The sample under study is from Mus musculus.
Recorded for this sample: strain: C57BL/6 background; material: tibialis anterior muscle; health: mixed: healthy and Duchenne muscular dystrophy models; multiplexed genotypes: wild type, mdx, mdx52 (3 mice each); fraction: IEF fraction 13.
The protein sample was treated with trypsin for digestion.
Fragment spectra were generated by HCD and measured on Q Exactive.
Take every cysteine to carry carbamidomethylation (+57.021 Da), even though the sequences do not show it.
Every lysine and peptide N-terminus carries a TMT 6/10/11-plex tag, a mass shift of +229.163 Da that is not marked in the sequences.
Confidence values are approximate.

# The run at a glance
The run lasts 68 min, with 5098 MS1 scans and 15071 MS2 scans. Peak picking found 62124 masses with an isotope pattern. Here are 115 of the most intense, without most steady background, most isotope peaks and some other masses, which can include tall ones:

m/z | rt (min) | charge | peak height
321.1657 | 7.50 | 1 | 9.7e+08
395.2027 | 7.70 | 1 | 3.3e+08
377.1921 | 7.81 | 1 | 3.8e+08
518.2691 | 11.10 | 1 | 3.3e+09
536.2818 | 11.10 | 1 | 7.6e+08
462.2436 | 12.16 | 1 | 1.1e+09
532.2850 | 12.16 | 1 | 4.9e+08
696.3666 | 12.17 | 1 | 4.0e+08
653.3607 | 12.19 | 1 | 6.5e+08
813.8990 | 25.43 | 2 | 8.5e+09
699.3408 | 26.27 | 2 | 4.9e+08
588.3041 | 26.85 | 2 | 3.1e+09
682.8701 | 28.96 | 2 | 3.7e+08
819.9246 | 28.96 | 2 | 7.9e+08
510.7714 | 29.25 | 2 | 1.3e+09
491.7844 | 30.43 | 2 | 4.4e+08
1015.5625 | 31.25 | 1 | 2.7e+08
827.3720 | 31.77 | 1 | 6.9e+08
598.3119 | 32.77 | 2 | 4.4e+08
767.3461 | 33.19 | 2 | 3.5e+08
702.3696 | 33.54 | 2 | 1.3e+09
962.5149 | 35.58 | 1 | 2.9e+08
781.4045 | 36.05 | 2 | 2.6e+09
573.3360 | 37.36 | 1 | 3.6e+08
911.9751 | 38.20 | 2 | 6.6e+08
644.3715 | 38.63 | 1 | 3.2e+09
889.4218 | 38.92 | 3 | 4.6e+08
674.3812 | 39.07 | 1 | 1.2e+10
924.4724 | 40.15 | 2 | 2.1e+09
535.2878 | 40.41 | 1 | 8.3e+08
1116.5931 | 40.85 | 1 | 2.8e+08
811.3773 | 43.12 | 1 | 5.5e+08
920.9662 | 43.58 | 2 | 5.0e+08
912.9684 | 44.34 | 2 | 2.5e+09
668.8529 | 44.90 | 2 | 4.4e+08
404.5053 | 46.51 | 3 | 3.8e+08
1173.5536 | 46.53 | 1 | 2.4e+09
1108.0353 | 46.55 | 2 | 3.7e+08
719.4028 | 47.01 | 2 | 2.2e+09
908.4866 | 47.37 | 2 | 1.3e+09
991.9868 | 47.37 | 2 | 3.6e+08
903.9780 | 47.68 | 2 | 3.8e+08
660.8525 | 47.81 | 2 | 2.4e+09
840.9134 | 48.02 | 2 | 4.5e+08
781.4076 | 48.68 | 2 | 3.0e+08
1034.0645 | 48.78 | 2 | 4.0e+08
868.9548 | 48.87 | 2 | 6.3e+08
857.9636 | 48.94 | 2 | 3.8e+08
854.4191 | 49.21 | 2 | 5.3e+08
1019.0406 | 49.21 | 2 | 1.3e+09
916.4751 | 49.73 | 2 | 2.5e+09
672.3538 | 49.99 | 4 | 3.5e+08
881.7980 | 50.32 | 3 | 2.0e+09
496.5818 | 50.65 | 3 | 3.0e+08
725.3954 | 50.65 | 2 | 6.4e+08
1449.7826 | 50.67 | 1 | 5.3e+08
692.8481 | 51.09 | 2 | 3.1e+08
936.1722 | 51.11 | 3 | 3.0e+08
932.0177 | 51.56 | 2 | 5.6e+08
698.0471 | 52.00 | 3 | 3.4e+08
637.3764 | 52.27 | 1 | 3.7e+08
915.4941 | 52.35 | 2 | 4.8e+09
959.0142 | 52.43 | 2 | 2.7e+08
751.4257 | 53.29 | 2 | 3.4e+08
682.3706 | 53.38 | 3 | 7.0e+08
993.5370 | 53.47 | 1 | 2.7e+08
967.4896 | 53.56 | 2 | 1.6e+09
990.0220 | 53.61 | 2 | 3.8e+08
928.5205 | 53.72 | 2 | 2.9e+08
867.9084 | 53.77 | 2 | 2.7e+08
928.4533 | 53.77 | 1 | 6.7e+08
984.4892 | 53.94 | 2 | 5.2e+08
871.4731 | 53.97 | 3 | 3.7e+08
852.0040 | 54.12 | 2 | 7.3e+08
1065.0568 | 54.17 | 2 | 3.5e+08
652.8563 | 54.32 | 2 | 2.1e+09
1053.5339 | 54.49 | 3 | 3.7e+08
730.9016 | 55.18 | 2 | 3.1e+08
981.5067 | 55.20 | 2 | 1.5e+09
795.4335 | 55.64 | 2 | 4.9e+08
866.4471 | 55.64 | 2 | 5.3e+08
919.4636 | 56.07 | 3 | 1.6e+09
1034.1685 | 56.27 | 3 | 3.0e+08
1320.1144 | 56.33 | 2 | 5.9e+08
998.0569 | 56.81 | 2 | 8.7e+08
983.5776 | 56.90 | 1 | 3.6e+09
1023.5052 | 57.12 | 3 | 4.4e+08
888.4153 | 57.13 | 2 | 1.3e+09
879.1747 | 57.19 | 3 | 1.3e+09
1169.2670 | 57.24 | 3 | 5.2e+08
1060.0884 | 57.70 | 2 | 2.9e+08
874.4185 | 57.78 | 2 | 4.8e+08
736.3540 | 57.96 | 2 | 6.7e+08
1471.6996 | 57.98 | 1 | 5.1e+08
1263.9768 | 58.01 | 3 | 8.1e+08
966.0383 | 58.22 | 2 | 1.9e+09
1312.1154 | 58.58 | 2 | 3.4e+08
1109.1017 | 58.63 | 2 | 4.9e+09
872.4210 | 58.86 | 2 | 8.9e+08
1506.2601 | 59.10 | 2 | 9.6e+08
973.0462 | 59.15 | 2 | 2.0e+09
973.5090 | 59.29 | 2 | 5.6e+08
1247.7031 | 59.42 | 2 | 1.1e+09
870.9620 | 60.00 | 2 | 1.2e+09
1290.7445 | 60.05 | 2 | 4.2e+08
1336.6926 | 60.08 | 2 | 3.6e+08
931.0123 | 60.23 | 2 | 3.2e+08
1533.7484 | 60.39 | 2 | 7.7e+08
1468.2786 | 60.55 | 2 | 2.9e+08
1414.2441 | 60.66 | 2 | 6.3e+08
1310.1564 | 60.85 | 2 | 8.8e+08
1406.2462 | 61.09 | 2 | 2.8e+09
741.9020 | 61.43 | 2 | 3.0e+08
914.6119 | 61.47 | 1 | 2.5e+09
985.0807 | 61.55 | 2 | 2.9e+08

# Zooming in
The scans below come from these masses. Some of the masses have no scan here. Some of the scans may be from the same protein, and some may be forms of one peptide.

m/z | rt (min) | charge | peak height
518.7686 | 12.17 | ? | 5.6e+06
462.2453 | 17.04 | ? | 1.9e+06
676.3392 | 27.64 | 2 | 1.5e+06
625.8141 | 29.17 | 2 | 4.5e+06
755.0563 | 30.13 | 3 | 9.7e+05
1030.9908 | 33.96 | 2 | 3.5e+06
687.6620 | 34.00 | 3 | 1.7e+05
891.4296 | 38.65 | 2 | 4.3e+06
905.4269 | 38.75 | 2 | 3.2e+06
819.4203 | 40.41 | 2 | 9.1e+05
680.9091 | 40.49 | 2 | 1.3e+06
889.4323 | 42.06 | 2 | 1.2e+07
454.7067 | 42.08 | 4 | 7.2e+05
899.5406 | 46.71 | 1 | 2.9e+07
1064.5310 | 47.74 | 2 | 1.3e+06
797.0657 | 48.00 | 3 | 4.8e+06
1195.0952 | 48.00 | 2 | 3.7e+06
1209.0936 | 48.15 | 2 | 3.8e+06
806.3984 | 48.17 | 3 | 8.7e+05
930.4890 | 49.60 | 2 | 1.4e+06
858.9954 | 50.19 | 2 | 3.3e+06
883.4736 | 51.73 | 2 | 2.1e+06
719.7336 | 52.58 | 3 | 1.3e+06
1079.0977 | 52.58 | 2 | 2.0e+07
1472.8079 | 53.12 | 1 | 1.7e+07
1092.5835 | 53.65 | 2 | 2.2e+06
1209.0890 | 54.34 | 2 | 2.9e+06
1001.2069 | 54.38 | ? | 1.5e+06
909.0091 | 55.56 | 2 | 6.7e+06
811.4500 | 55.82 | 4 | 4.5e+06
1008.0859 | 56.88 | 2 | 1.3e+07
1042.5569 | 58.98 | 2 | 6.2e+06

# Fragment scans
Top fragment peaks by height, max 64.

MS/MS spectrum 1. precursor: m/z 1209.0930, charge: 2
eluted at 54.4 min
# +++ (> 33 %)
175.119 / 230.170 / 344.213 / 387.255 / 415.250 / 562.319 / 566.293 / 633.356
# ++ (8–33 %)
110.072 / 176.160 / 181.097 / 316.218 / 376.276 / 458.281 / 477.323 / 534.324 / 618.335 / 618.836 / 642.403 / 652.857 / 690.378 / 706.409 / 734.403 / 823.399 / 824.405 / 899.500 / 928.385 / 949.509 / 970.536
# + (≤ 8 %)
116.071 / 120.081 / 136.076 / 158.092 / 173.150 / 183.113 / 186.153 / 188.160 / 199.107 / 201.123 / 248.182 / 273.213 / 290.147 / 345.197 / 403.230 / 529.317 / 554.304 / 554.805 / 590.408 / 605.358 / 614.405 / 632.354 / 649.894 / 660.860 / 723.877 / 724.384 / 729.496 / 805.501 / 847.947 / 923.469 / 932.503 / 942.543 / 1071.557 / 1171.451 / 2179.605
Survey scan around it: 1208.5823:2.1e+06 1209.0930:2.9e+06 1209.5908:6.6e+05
Call: NAFATPTISLQDSCDYLDR with an M+1 precursor
Estimated confidence: 99%
Matched peaks: 120.081 imm F; 136.076 imm Y; 158.092 y1-17; 175.119 y1; 181.097 internal TP-18; 183.113 internal IS-18; 199.107 internal TP; 201.123 internal IS; 230.170 intact tag; 290.147 y2; 316.218 a1; 344.213 b1; 387.255 a2; 403.230 y3; 415.250 b2; 534.324 a3; 562.319 b3; 566.293 y4; 605.358 a4; 633.356 b4; 706.409 a5; 734.403 b5; 928.385 y7; 932.503 b7

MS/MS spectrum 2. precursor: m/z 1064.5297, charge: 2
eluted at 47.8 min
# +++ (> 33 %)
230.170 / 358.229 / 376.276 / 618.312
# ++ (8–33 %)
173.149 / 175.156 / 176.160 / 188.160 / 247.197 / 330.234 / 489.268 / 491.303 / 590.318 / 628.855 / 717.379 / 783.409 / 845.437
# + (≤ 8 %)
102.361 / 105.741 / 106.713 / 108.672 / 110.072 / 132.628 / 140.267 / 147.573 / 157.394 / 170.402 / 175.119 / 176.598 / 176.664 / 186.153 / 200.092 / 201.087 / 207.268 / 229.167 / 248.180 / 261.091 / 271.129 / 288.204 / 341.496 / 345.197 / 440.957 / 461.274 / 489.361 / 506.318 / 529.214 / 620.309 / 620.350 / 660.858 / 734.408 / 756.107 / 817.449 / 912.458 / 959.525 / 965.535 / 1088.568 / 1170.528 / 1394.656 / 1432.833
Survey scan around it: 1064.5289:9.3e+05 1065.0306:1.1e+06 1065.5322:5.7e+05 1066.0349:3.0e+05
Call: QMEVQLEEEYEDK
Estimated confidence: 99%
Matched peaks: 230.170 intact tag; 261.091 internal ME; 330.234 a1; 358.229 b1; 376.276 y1; 461.274 a2; 489.268 b2; 491.303 y2; 590.318 a3; 618.312 b3; 620.350 y3; 717.379 b4; 783.409 y4; 817.449 a5; 845.437 b5; 912.458 y5; 1170.528 y7; 1394.656 y9-17

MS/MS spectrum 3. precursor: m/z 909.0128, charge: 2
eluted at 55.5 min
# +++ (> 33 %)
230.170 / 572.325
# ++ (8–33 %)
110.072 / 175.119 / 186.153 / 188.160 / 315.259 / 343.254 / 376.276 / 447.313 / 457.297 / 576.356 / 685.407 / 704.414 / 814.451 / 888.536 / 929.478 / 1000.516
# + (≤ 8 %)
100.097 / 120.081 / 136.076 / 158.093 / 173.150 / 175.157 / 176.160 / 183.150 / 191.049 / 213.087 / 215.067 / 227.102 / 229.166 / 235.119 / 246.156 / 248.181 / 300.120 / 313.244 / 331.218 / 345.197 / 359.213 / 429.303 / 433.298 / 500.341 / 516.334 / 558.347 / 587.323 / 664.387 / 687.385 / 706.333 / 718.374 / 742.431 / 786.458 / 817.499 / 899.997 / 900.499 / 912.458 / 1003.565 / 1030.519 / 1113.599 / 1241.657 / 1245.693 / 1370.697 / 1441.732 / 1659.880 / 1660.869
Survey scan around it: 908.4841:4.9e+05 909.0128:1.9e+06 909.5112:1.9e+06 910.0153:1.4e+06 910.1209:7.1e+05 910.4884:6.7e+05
Call: LNDLEDALQQ(deam)AK
Estimated confidence: 90%
Matched peaks: 230.170 intact tag; 315.259 a1; 343.254 b1; 376.276 y1; 429.303 a2; 447.313 y2; 457.297 b2; 558.347 y3-18; 572.325 b3; 576.356 y3; 685.407 b4; 687.385 y4-17; 704.414 y4; 786.458 a5; 814.451 b5; 817.499 y5; 888.536 y6; 899.997 precursor-18(2+); 900.499 precursor-17(2+); 912.458 b6-17; 929.478 b6; 1000.516 b7; 1003.565 y7; 1113.599 b8; 1241.657 b9; 1245.693 y9; 1370.697 b10; 1441.732 b11

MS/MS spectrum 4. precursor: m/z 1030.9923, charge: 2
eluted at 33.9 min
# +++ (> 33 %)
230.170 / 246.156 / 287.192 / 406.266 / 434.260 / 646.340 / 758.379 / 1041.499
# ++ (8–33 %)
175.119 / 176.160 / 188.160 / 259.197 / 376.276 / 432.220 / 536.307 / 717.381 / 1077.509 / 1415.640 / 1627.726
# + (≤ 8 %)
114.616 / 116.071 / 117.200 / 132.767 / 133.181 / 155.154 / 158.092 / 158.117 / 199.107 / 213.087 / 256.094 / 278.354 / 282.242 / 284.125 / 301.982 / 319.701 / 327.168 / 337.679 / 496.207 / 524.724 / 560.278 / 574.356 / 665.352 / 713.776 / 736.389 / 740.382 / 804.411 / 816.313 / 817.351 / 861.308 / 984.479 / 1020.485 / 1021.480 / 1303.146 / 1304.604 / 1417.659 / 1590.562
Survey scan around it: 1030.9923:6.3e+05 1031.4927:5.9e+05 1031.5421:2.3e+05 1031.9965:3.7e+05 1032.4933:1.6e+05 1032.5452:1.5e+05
Call: GFPDASSEGPEPTQGEAR
Estimated confidence: 99%
Matched peaks: 158.092 y1-17; 175.119 y1; 199.107 internal PT; 213.087 internal PD; 230.170 intact tag; 246.156 y2; 259.197 a1; 284.125 internal PDA; 287.192 b1; 327.168 internal PTQ; 406.266 a2; 432.220 y4; 434.260 b2; 560.278 y5; 646.340 b4; 717.381 b5; 758.379 y7; 804.411 b6; 984.479 y9; 1020.485 b8; 1021.480 b8+i; 1041.499 y10; 1077.509 b9; 1415.640 y14; 1627.726 y16

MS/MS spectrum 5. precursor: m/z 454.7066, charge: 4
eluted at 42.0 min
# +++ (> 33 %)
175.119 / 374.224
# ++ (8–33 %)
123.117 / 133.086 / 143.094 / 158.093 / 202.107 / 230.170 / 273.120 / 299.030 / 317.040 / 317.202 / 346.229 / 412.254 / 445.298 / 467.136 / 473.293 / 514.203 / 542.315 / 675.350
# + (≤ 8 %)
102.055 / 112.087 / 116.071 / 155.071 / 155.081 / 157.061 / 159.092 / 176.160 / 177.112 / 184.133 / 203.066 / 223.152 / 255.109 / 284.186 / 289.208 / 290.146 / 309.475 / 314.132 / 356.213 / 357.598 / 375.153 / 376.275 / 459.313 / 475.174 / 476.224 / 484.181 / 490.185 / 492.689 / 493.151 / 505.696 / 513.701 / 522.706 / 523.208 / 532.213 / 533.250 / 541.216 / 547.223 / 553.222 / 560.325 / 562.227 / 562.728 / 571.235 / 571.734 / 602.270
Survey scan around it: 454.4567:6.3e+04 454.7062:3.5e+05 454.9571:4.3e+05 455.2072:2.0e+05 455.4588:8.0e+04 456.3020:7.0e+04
Call: SGVSDPGSLESGWDR plus a calcium ion in place of two protons (+37.947 Da), site not determined
Estimated confidence: 90%
Matched peaks: 112.087 imm R-17; 155.081 internal PG; 158.093 y1-17; 159.092 imm W; 175.119 y1; 203.066 internal SD; 230.170 intact tag; 273.120 y2-17; 289.208 a1; 290.146 y2; 317.202 b1; 346.229 a2; 356.213 b2-18; 374.224 b2; 445.298 a3; 473.293 b3; 476.224 y3; 513.701 y9-18(2+); 522.706 y9(2+); 533.250 y4; 542.315 b4-18; 560.325 b4; 562.227 y10-18(2+); 562.728 y10-18(2+)+i; 571.235 y10(2+); 571.734 y10(2+)+i; 602.270 y5-18; 675.350 b5

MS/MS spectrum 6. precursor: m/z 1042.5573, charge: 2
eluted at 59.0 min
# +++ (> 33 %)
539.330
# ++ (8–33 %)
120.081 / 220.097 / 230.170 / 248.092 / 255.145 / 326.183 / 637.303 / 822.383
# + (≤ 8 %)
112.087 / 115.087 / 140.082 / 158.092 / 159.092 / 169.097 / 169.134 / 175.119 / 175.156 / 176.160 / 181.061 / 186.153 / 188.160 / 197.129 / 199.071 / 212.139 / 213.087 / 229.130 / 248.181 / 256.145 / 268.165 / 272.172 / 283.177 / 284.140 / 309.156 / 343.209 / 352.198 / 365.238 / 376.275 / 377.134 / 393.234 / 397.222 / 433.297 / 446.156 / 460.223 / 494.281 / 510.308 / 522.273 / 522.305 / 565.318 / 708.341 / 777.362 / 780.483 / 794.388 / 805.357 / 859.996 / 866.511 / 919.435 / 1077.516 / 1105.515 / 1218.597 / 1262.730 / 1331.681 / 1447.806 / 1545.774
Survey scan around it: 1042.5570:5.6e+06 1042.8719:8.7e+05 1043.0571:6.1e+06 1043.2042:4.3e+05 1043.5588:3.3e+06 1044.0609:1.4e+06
Call: YEDANPWLLVDPVAPR
Estimated confidence: 99%
Matched peaks: 112.087 imm R-17; 158.092 y1-17; 159.092 imm W; 169.097 internal AP; 169.134 internal PV-28; 175.119 y1; 197.129 internal PV; 213.087 internal DP; 230.170 intact tag; 255.145 y2-17; 256.145 internal PW-28; 268.165 internal PVA; 272.172 y2; 284.140 internal PW; 326.183 y3-17; 343.209 y3; 365.238 a1; 393.234 b1; 397.222 internal PWL; 494.281 a2; 510.308 internal PWLL; 522.273 b2; 522.305 y5-17; 539.330 y5; 637.303 b3; 708.341 b4; 794.388 a5; 805.357 b5-17; 822.383 b5; 866.511 y8; 919.435 b6; 1077.516 a7; 1105.515 b7; 1218.597 b8; 1262.730 y11; 1331.681 b9; 1447.806 y13; 1545.774 b11

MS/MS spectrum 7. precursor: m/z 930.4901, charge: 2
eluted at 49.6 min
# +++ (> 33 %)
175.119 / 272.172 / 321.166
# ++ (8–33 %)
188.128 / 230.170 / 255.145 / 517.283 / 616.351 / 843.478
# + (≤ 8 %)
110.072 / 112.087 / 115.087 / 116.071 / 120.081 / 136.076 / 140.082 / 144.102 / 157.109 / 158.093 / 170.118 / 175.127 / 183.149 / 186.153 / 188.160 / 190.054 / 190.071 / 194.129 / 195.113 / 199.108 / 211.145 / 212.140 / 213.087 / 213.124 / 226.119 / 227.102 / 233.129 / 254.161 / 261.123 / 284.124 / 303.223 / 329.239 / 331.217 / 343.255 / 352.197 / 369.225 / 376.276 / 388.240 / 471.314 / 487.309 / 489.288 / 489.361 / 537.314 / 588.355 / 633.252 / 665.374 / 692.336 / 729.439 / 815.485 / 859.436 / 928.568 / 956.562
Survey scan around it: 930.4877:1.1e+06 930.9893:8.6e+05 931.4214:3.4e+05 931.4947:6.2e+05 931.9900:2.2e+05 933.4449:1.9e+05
Call: TGEVLNIPDAYADPR
Estimated confidence: 99%
Matched peaks: 112.087 imm R-17; 136.076 imm Y; 157.109 y1-18; 158.093 y1-17; 175.119 y1; 183.149 internal IP-28; 211.145 internal IP; 213.087 internal PD; 230.170 intact tag; 254.161 y2-18; 255.145 y2-17; 272.172 y2; 284.124 internal PDA; 303.223 a1; 331.217 b1; 388.240 b2; 489.288 a3; 517.283 b3; 588.355 a4; 616.351 b4; 633.252 internal PDAYAD; 692.336 y6; 729.439 b5; 815.485 a6; 843.478 b6; 928.568 a7; 956.562 b7

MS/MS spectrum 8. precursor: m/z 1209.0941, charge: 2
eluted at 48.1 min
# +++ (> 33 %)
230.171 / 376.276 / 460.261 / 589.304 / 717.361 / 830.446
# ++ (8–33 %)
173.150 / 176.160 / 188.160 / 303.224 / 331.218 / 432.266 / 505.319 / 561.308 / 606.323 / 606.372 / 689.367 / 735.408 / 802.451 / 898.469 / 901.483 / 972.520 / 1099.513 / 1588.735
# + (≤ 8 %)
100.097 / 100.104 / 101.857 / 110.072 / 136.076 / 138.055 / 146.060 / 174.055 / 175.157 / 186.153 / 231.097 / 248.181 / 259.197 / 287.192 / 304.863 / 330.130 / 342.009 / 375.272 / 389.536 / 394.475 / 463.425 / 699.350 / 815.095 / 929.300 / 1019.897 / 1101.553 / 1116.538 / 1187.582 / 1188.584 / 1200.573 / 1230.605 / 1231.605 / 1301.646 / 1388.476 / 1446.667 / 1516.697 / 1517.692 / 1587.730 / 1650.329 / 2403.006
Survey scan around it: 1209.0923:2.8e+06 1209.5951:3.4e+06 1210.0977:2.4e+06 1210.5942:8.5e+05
Call: TEEQIAAEEAW(diox)YETEK
Estimated confidence: 90%
Matched peaks: 136.076 imm Y; 230.171 intact tag; 231.097 internal ET; 303.224 a1; 330.130 internal AEE; 331.218 b1; 376.276 y1; 432.266 a2; 460.261 b2; 505.319 y2; 561.308 a3; 589.304 b3; 606.372 y3; 689.367 a4; 699.350 b4-18; 717.361 b4; 735.408 y4; 802.451 a5; 830.446 b5; 898.469 y5; 901.483 b6; 972.520 b7; 1099.513 y6-17; 1116.538 y6; 1187.582 y7; 1188.584 y7+i; 1200.573 precursor-17(2+); 1230.605 b9; 1231.605 b9+i; 1301.646 b10; 1516.697 y10; 1517.692 y10+i; 1587.730 y11; 1588.735 y11+i

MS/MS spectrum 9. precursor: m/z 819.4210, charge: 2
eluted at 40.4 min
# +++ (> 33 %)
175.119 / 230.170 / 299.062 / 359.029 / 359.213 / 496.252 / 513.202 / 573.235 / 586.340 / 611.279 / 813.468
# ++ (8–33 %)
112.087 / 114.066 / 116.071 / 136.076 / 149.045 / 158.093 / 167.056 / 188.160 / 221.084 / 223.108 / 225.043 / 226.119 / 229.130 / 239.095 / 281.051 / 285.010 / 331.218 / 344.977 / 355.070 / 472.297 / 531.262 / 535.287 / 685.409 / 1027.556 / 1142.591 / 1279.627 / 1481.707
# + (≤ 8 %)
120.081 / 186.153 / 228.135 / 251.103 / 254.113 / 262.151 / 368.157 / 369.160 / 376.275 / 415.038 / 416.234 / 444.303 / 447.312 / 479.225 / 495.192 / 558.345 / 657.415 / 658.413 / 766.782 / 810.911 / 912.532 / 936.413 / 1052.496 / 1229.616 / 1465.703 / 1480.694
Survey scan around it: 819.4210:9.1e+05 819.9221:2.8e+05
Call: ELNVQVDDSYAR
Estimated confidence: 99%
Matched peaks: 112.087 imm R-17; 136.076 imm Y; 158.093 y1-17; 175.119 y1; 223.108 internal SY-28; 228.135 internal LN; 229.130 y2-17; 230.170 intact tag; 251.103 internal SY; 331.218 a1; 359.213 b1; 444.303 a2; 472.297 b2; 479.225 y4-17; 496.252 y4; 558.345 a3; 586.340 b3; 611.279 y5; 657.415 a4; 685.409 b4; 810.911 precursor-17(2+); 813.468 b5; 912.532 b6; 936.413 y8-17; 1027.556 b7; 1052.496 y9; 1142.591 b8; 1229.616 b9; 1279.627 y11

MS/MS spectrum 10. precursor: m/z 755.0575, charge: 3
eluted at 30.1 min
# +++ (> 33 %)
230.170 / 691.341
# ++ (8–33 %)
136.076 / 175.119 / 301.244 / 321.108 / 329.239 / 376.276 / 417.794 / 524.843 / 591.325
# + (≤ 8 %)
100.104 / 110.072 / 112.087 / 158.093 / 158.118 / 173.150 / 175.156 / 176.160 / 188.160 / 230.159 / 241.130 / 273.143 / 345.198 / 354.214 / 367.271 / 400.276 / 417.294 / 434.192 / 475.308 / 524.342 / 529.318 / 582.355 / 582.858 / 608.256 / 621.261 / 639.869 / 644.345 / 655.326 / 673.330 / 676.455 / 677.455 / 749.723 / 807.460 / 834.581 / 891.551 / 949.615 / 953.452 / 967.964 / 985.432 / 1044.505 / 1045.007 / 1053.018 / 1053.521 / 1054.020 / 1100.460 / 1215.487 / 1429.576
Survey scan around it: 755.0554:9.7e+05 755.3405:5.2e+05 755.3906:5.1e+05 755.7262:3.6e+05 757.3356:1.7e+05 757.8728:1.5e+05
Call: VAEDDED(-h2o)DDVDTKK
Estimated confidence: 40%
Competing matches: VAEDD(-h2o)EDDDVDTKK [40%]; VAEDDE(-h2o)DDDVDTKK [5%]
The site of the modification is ambiguous.
Matched peaks under the best match: 230.170 intact tag; 301.244 a1; 329.239 b1; 367.271 y2(2+); 376.276 y1; 400.276 b2; 417.794 y3(2+); 475.308 y4(2+); 524.843 y5(2+); 529.318 b3; 582.355 y6(2+); 582.858 y6(2+)+i; 639.869 y7(2+); 644.345 b4; 834.581 y3; 949.615 y4; 967.964 y13(2+); 985.432 b7; 1100.460 b8; 1215.487 b9; 1429.576 b11

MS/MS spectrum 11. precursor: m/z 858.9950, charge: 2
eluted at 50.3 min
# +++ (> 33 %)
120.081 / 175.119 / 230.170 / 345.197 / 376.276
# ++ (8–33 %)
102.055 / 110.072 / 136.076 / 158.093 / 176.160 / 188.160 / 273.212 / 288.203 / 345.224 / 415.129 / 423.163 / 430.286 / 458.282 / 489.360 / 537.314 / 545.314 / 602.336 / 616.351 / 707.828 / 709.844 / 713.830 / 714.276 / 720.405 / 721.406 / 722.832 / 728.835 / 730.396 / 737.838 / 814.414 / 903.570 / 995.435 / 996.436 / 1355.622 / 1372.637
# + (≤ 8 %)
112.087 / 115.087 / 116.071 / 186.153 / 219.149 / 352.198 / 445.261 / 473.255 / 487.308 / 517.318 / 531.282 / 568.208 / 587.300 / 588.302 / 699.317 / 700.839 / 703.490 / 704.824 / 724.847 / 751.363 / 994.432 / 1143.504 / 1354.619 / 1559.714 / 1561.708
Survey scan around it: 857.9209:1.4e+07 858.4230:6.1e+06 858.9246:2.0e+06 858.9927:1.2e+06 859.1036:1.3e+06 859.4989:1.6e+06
Call: DLSGPDAETLLK
Estimated confidence: 99%
Matched peaks: 102.055 imm E; 230.170 intact tag; 345.197 b1; 376.276 y1; 430.286 a2; 458.282 b2; 489.360 y2; 517.318 a3; 545.314 b3; 602.336 b4; 703.490 y4; 814.414 b6; 903.570 y6

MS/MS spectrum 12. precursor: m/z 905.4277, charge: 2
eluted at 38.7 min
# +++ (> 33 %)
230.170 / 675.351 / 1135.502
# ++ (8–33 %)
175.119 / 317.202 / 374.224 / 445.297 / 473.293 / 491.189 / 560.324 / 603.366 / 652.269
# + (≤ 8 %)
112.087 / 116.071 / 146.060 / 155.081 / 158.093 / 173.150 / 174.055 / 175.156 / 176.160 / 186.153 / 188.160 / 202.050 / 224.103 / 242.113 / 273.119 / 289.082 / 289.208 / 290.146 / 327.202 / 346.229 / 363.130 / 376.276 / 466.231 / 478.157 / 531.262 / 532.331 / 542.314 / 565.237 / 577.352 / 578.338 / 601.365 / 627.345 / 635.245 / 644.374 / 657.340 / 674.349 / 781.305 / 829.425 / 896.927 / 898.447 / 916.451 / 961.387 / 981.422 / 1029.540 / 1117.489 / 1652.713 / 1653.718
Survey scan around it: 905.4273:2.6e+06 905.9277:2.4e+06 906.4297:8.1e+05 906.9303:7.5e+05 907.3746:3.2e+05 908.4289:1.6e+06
Relative to scan 5, this peptide measures about 5.96 Da lighter. Shared peaks include that scan's b1, b2, b3, b4, b5, y1 and y2.
Call: SGVSDPGSLESGW(diox)DR
Estimated confidence: 90%
Matched peaks: 112.087 imm R-17; 155.081 internal PG; 158.093 y1-17; 175.119 y1; 224.103 internal PGS-18; 230.170 intact tag; 242.113 internal PGS; 273.119 y2-17; 289.208 a1; 290.146 y2; 317.202 b1; 346.229 a2; 363.130 internal SGW(diox); 374.224 b2; 445.297 a3; 473.293 b3; 478.157 internal SGW(diox)D; 491.189 y3-17; 532.331 a4; 542.314 b4-18; 560.324 b4; 565.237 y4; 635.245 y5-17; 652.269 y5; 657.340 b5-18; 675.351 b5; 781.305 y6; 829.425 b7; 898.447 b8-18; 916.451 b8; 981.422 y8; 1029.540 b9; 1117.489 y10-18; 1135.502 y10

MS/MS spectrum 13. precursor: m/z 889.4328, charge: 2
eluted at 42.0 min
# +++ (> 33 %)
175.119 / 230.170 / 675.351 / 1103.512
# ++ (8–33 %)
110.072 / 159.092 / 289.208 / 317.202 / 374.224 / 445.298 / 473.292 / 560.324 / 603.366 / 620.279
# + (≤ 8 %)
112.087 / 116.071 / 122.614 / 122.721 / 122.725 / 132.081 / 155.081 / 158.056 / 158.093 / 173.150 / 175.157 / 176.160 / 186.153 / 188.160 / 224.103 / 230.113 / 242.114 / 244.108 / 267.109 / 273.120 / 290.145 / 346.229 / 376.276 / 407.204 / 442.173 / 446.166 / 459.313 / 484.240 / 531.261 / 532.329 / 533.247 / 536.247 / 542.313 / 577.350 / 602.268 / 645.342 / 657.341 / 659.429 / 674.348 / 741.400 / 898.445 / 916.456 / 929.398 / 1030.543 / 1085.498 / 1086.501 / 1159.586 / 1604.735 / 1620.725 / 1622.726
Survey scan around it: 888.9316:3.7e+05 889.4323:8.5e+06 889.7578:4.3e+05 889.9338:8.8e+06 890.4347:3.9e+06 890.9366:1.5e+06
Against scan 12, this peptide measures about 31.99 Da lighter. Shared peaks include that scan's b1, b2, b3, b4, b5, b8, y1 and y2. Shifted by that mass: scan 12's y4 to 533.247, y5 to 620.279, y10 to 1103.512.
Call: SGVSDPGSLESGWDR
Estimated confidence: 99%
Matched peaks: 112.087 imm R-17; 155.081 internal PG; 158.093 y1-17; 159.092 imm W; 175.119 y1; 224.103 internal PGS-18; 230.170 intact tag; 242.114 internal PGS; 244.108 internal GW; 273.120 y2-17; 289.208 a1; 290.145 y2; 317.202 b1; 346.229 a2; 374.224 b2; 445.298 a3; 446.166 internal SGWD; 473.292 b3; 484.240 internal PGSLE; 532.329 a4; 533.247 y4; 542.313 b4-18; 560.324 b4; 602.268 y5-18; 620.279 y5; 657.341 b5-18; 675.351 b5; 898.445 b8-18; 916.456 b8; 1085.498 y10-18; 1086.501 y10-18+i; 1103.512 y10

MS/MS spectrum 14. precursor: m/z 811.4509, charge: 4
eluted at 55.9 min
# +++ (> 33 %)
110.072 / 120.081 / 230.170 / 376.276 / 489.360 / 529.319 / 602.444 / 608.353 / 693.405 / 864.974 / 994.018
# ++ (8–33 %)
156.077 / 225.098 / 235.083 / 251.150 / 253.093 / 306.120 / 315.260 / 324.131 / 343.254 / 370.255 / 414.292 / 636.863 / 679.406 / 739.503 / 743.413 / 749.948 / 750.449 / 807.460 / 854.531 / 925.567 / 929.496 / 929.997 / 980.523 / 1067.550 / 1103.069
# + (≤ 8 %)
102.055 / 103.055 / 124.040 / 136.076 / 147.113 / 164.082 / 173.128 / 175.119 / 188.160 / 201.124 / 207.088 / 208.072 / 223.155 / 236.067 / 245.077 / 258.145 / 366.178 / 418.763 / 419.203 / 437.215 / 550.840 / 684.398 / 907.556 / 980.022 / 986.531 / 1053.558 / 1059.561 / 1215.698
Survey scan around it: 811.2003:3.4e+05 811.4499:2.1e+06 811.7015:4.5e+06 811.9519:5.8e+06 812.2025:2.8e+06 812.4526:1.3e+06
Call: LADVDKDGLLDDEEFALAN(deam)HLIK
Estimated confidence: 99%
Matched peaks: 102.055 imm E; 110.072 imm H; 120.081 imm F; 223.155 internal HL-28; 225.098 internal N(deam)H-28; 230.170 intact tag; 245.077 internal DE; 251.150 internal HL; 253.093 internal N(deam)H; 315.260 a1; 324.131 internal AN(deam)H; 343.254 b1; 366.178 internal N(deam)HL; 370.255 y4(2+); 376.276 y1; 414.292 b2; 437.215 internal LAN(deam)H; 489.360 y2; 529.319 b3; 550.840 b6(2+); 602.444 y3; 608.353 b7(2+); 636.863 b8(2+); 684.398 b9-18(2+); 693.405 b9(2+); 739.503 y4; 743.413 b5; 749.948 b10(2+); 750.449 b10(2+)+i; 807.460 b11(2+); 854.531 y5; 864.974 b12(2+); 925.567 y6; 929.496 b13(2+); 929.997 b13(2+)+i; 994.018 b14(2+); 1067.550 b15(2+); 1103.069 b16(2+); 1215.698 b7

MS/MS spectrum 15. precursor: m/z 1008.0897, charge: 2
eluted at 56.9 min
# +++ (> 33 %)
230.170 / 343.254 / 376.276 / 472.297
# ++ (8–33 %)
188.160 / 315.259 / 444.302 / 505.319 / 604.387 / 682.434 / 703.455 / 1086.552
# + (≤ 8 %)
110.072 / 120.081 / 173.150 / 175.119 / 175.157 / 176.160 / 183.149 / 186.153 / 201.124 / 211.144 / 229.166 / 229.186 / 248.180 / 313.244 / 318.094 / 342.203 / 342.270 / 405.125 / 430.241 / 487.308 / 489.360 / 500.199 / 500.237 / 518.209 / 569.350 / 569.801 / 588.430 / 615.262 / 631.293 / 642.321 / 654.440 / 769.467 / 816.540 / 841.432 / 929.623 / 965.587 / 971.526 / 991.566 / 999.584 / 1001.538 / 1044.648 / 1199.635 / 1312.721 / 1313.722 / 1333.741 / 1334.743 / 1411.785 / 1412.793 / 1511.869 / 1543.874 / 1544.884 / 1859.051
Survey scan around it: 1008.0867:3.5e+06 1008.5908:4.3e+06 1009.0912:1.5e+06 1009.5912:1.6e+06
Call: LEPISSDDLLVVEK
Estimated confidence: 99%
Matched peaks: 183.149 internal PI-28; 201.124 internal IS; 211.144 internal PI; 230.170 intact tag; 315.259 a1; 318.094 internal SDD; 342.203 internal DLL; 343.254 b1; 376.276 y1; 405.125 internal SSDD; 444.302 a2; 472.297 b2; 487.308 y2-18; 500.237 internal PISSD; 505.319 y2; 569.350 b3; 604.387 y3; 615.262 internal PISSDD; 654.440 a4; 682.434 b4; 703.455 y4; 769.467 b5; 816.540 y5; 929.623 y6; 971.526 b7; 1044.648 y7; 1086.552 b8; 1199.635 b9; 1312.721 b10; 1313.722 b10+i; 1333.741 y10; 1334.743 y10+i; 1411.785 b11; 1412.793 b11+i; 1543.874 y12; 1544.884 y12+i

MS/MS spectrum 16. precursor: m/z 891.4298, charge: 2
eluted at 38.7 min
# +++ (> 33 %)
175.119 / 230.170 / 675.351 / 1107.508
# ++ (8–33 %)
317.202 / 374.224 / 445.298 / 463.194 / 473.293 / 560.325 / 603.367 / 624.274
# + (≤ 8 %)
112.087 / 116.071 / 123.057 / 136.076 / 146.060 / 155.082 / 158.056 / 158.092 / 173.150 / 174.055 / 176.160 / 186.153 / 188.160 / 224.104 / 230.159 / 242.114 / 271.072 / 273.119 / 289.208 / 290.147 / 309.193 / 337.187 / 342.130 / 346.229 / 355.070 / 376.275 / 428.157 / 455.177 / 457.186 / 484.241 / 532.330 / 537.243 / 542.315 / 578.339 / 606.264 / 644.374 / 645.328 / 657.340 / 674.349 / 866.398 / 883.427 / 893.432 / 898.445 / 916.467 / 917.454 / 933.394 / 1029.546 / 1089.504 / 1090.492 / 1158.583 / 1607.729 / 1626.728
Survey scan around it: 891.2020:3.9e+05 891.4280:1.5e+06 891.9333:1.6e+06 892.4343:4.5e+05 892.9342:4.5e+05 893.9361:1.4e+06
Against scan 13, this peptide measures about 3.99 Da heavier. Shared peaks include that scan's b1, b2, b3, b4, b5, y1 and y2. Shifted by that mass: scan 13's y4 to 537.243, y5 to 624.274, y10 to 1107.508.
Call: SGVSDPGSLESGW(kyn)DR
Estimated confidence: 90%
Matched peaks: 112.087 imm R-17; 155.082 internal PG; 158.092 y1-17; 175.119 y1; 224.104 internal PGS-18; 230.170 intact tag; 242.114 internal PGS; 273.119 y2-17; 289.208 a1; 290.147 y2; 317.202 b1; 346.229 a2; 374.224 b2; 445.298 a3; 463.194 y3-17; 473.293 b3; 484.241 internal PGSLE; 532.330 a4; 537.243 y4; 542.315 b4-18; 560.325 b4; 606.264 y5-18; 624.274 y5; 657.340 b5-18; 675.351 b5; 866.398 y7; 898.445 b8-18; 1029.546 b9; 1089.504 y10-18; 1107.508 y10; 1158.583 b10; 1607.729 b14

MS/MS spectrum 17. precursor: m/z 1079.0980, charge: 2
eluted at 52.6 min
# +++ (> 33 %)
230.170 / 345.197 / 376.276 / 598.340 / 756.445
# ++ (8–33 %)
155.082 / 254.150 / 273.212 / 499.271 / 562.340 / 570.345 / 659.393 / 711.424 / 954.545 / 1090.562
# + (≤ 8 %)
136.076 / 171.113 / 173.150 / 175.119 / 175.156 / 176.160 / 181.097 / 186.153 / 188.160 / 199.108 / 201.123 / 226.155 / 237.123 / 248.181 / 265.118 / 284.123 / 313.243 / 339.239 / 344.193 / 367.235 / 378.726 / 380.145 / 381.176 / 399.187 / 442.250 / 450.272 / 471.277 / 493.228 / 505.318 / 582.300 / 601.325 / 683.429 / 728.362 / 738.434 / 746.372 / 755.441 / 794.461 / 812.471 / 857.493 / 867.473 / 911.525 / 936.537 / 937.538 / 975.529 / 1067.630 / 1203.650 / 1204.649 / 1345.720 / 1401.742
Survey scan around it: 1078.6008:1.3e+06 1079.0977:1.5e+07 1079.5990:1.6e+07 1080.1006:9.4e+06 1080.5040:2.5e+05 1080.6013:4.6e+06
Call: DPGVITYDLPTPPGEK
Estimated confidence: 99%
Matched peaks: 136.076 imm Y; 155.082 internal PG; 171.113 internal PT-28; 181.097 internal PT-18; 199.108 internal PT; 230.170 intact tag; 237.123 internal TY-28; 254.150 internal PGV; 265.118 internal TY; 284.123 internal PGE; 345.197 b1; 367.235 internal PGVI; 376.276 y1; 380.145 internal TYD; 381.176 internal PPGE; 442.250 b2; 471.277 a3; 493.228 internal ITYD; 499.271 b3; 505.318 y2; 562.340 y3; 570.345 a4; 598.340 b4; 659.393 y4; 683.429 a5; 711.424 b5; 738.434 y5-18; 756.445 y5; 794.461 b6-18; 812.471 b6; 857.493 y6; 936.537 y7-18; 937.538 y7-18+i; 954.545 y7; 975.529 b7; 1067.630 y8; 1090.562 b8; 1203.650 b9; 1204.649 b9+i; 1345.720 y10; 1401.742 b11

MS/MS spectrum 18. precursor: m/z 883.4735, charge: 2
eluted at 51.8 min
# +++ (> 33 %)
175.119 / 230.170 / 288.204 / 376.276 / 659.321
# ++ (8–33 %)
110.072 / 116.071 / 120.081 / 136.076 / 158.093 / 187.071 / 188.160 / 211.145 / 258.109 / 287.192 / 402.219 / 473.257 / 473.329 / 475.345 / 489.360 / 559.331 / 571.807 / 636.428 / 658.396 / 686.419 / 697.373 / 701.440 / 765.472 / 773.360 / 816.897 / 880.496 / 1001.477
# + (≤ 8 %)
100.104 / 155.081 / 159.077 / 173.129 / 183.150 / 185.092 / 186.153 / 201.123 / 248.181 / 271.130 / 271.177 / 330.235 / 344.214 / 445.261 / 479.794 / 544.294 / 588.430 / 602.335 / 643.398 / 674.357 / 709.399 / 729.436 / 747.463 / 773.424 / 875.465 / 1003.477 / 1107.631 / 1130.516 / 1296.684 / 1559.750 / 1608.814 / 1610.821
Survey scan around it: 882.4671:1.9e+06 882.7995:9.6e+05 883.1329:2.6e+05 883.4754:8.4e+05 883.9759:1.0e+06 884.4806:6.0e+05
Call: GGEADNLDEFLK
Estimated confidence: 99%
Matched peaks: 120.081 imm F; 230.170 intact tag; 258.109 internal GEA; 287.192 b1; 344.214 b2; 376.276 y1; 445.261 a3; 473.257 b3; 489.360 y2; 544.294 b4; 636.428 y3; 659.321 b5; 747.463 y4-18; 765.472 y4; 773.360 b6; 880.496 y5; 1001.477 b8; 1107.631 y7; 1130.516 b9

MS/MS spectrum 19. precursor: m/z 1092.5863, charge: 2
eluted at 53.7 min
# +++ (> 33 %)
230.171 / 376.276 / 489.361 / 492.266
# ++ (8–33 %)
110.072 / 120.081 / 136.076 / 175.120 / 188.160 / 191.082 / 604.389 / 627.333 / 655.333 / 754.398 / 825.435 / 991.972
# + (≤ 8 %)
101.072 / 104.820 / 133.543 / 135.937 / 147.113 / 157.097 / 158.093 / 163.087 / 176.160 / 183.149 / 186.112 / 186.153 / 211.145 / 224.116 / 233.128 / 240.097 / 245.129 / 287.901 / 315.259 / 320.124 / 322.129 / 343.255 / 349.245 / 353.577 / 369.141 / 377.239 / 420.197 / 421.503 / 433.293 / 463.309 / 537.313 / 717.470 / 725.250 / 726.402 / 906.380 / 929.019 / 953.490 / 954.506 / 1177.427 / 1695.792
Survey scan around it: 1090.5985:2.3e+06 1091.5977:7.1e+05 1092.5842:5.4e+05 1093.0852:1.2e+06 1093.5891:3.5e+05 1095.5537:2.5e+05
Call: FDYVAQQEQELDIK
Estimated confidence: 99%
Matched peaks: 101.072 imm Q; 120.081 imm F; 136.076 imm Y; 230.171 intact tag; 349.245 a1; 376.276 y1; 377.239 b1; 489.361 y2; 492.266 b2; 604.389 y3; 627.333 a3; 655.333 b3; 717.470 y4; 726.402 a4; 754.398 b4; 825.435 b5; 953.490 b6

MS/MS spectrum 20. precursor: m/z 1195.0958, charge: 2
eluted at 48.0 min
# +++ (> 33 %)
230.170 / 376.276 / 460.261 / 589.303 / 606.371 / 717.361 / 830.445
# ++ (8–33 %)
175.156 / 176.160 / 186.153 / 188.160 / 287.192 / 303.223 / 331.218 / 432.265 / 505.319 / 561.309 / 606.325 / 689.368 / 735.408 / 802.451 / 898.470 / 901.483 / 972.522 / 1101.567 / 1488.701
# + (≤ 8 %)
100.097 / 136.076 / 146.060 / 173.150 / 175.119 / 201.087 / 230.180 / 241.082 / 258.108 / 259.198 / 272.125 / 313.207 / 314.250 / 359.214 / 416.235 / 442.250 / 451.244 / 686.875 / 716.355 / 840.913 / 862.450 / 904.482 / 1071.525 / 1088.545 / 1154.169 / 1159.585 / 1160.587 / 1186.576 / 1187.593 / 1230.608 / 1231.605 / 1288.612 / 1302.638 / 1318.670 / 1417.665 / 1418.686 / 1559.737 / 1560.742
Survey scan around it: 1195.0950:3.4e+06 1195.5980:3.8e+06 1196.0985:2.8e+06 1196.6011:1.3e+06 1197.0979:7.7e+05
Against scan 8, the neutral mass is about 28.00 Da lighter. Shared peaks include scan 8's b6, b7, b9, y1, y2, y3, y4 and y5. Moved by the same mass: scan 8's y6 to 1088.545, y7 to 1159.585, y10 to 1488.701, y11 to 1559.737.
Call: TEEQIAAEEAW(kyn)YETEK
Estimated confidence: 90%
Matched peaks: 136.076 imm Y; 201.087 internal AE; 230.170 intact tag; 258.108 internal EQ; 272.125 internal AAE; 303.223 a1; 331.218 b1; 376.276 y1; 432.265 a2; 442.250 b2-18; 460.261 b2; 505.319 y2; 561.309 a3; 589.303 b3; 606.371 y3; 689.368 a4; 717.361 b4; 735.408 y4; 802.451 a5; 830.445 b5; 898.470 y5; 901.483 b6; 972.522 b7; 1071.525 y6-17; 1088.545 y6; 1101.567 b8; 1159.585 y7; 1160.587 y7+i; 1186.576 precursor-17(2+); 1230.608 b9; 1231.605 b9+i; 1417.665 y9; 1488.701 y10; 1559.737 y11

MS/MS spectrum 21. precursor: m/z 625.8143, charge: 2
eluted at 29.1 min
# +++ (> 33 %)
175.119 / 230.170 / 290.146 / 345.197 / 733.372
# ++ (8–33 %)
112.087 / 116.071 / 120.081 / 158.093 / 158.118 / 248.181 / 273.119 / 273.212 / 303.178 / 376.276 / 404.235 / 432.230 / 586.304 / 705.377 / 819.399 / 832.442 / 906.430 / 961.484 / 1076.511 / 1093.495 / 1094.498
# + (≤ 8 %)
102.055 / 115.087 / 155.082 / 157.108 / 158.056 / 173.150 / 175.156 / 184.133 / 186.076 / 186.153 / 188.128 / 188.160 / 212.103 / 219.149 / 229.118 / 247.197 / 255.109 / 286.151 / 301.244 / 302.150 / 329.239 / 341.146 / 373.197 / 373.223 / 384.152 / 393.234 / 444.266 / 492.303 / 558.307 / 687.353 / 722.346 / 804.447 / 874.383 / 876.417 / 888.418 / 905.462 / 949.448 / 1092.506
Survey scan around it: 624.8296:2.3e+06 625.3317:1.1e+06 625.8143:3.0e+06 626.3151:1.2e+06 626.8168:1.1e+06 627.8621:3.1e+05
Call: DSPGFVEDR
Estimated confidence: 99%
Matched peaks: 102.055 imm E; 112.087 imm R-17; 120.081 imm F; 155.082 internal PG; 157.108 y1-18; 158.093 y1-17; 175.119 y1; 229.118 internal VE; 230.170 intact tag; 273.119 y2-17; 290.146 y2; 302.150 internal PGF; 345.197 b1; 404.235 a2; 432.230 b2; 558.307 a4; 586.304 b4; 705.377 a5; 722.346 y6; 733.372 b5; 804.447 a6; 819.399 y7; 832.442 b6; 888.418 y8-18; 906.430 y8; 961.484 b7; 1076.511 b8

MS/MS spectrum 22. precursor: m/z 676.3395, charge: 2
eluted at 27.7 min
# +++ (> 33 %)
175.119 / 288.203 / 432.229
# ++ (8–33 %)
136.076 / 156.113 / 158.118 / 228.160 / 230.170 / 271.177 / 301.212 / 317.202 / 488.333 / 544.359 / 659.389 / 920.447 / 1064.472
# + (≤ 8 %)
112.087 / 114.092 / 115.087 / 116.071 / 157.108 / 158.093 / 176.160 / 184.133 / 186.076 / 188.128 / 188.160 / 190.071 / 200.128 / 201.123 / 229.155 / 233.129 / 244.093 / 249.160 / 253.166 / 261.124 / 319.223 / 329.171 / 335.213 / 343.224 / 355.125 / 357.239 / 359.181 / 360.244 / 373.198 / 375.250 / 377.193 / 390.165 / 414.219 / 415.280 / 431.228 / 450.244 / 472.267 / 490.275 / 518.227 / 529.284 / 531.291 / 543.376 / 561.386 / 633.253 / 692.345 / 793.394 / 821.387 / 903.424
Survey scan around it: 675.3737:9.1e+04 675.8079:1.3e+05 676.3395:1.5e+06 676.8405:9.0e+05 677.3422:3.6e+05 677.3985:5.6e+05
Call: SDPYEQDIR
Estimated confidence: 99%
Matched peaks: 112.087 imm R-17; 136.076 imm Y; 157.108 y1-18; 158.093 y1-17; 175.119 y1; 230.170 intact tag; 233.129 internal PY-28; 244.093 internal QD; 261.124 internal PY; 271.177 y2-17; 288.203 y2; 317.202 b1; 390.165 internal PYE; 414.219 b2-18; 432.229 b2; 518.227 internal PYEQ; 529.284 b3; 531.291 y4; 633.253 internal PYEQD; 692.345 b4; 793.394 a5; 821.387 b5; 903.424 y7-17; 920.447 y7; 1064.472 b7

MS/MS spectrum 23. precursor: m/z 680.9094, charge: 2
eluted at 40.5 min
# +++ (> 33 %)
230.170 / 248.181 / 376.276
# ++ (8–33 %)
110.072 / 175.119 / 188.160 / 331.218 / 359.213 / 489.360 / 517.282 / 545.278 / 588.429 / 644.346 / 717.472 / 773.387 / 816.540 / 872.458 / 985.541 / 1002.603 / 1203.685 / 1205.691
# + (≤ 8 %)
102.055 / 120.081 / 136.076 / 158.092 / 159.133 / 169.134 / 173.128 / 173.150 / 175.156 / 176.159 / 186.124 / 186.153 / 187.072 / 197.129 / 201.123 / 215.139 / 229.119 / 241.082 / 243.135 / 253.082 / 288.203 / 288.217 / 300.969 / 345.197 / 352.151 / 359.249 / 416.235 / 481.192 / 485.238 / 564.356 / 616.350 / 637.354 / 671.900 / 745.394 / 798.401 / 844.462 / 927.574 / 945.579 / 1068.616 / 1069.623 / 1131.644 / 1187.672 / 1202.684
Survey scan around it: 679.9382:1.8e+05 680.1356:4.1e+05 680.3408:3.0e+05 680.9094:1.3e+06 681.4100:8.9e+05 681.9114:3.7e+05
Call: EGEVEVLK
Estimated confidence: 99%
Matched peaks: 102.055 imm E; 187.072 internal GE; 201.123 internal EV-28; 229.119 internal EV; 230.170 intact tag; 331.218 a1; 359.213 b1; 359.249 y1-17; 376.276 y1; 416.235 b2; 489.360 y2; 517.282 a3; 545.278 b3; 588.429 y3; 616.350 a4; 644.346 b4; 671.900 precursor-18(2+); 717.472 y4; 745.394 a5; 773.387 b5; 816.540 y5; 844.462 a6; 872.458 b6; 927.574 y6-18; 945.579 y6; 985.541 b7; 1002.603 y7

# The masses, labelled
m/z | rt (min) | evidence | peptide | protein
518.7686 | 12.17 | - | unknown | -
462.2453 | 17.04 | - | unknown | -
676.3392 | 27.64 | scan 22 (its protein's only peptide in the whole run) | SDPYEQDIR | Spen (rests on one peptide)
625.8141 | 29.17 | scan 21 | DSPGFVEDR | Timmdc1
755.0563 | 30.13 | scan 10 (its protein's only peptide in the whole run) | VAEDDED(-h2o)DDVDTKK (site uncertain) | Ptma (rests on one peptide)
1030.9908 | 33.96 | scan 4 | GFPDASSEGPEPTQGEAR | Cavin1
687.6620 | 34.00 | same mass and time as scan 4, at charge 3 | GFPDASSEGPEPTQGEAR | Cavin1
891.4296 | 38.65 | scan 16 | SGVSDPGSLESGW(kyn)DR | Timmdc1
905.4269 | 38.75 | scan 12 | SGVSDPGSLESGW(diox)DR | Timmdc1
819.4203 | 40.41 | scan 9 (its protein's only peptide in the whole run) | ELNVQVDDSYAR | Plcd1 (rests on one peptide)
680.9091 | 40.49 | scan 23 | EGEVEVLK | Cavin1
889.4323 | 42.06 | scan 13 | SGVSDPGSLESGWDR | Timmdc1
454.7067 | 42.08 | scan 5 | SGVSDPGSLESGWDR plus a calcium ion in place of two protons (+37.947 Da), site not determined | Timmdc1
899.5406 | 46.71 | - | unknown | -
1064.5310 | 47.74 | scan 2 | QMEVQLEEEYEDK | Myo18a
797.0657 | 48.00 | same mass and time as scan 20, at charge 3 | TEEQIAAEEAW(kyn)YETEK | Myo18a
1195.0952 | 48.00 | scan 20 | TEEQIAAEEAW(kyn)YETEK | Myo18a
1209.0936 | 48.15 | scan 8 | TEEQIAAEEAW(diox)YETEK | Myo18a
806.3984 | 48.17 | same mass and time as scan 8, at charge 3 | TEEQIAAEEAW(diox)YETEK | Myo18a
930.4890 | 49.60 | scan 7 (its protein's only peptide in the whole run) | TGEVLNIPDAYADPR | Pde10a (rests on one peptide)
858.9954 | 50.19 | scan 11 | DLSGPDAETLLK | Ptpn6
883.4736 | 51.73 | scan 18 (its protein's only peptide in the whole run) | GGEADNLDEFLK | Rad21 (rests on one peptide)
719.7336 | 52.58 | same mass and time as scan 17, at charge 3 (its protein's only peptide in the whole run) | DPGVITYDLPTPPGEK | Vars1 (rests on one peptide)
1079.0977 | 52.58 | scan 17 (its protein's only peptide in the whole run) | DPGVITYDLPTPPGEK | Vars1 (rests on one peptide)
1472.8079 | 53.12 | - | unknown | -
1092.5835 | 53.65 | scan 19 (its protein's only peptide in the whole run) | FDYVAQQEQELDIK | Nck1 (rests on one peptide)
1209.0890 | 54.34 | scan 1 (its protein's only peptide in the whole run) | NAFATPTISLQDSCDYLDR with an M+1 precursor | Supt6h (rests on one peptide)
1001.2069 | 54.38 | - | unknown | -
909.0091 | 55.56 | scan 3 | LNDLEDALQQ(deam)AK | KRT1 of Homo sapiens (or a close relative), a contaminant
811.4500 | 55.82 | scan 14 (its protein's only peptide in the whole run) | LADVDKDGLLDDEEFALAN(deam)HLIK | Ehd1 (rests on one peptide)
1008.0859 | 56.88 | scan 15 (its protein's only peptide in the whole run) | LEPISSDDLLVVEK | Myof (rests on one peptide)
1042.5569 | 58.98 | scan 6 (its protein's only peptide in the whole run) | YEDANPWLLVDPVAPR | Minpp1 (rests on one peptide)

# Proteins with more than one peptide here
- Scans 2, 8 and 20: 2 peptides of Unconventional myosin-XVIIIa (Myo18a, Q9JMH9). These scans cover residues 336-351 and 1606-1618 of its 2050 residues.
- Scans 4 and 23: 2 peptides of Caveolae-associated protein 1 (Cavin1, O54724). These scans cover residues 15-32 and 332-339 of its 392 residues.
- Scans 5, 12, 13, 16 and 21: 2 peptides of Complex I assembly factor TIMMDC1, mitochondrial (Timmdc1, Q8BUY5). These scans cover residues 31-39 and 43-57 of its 285 residues.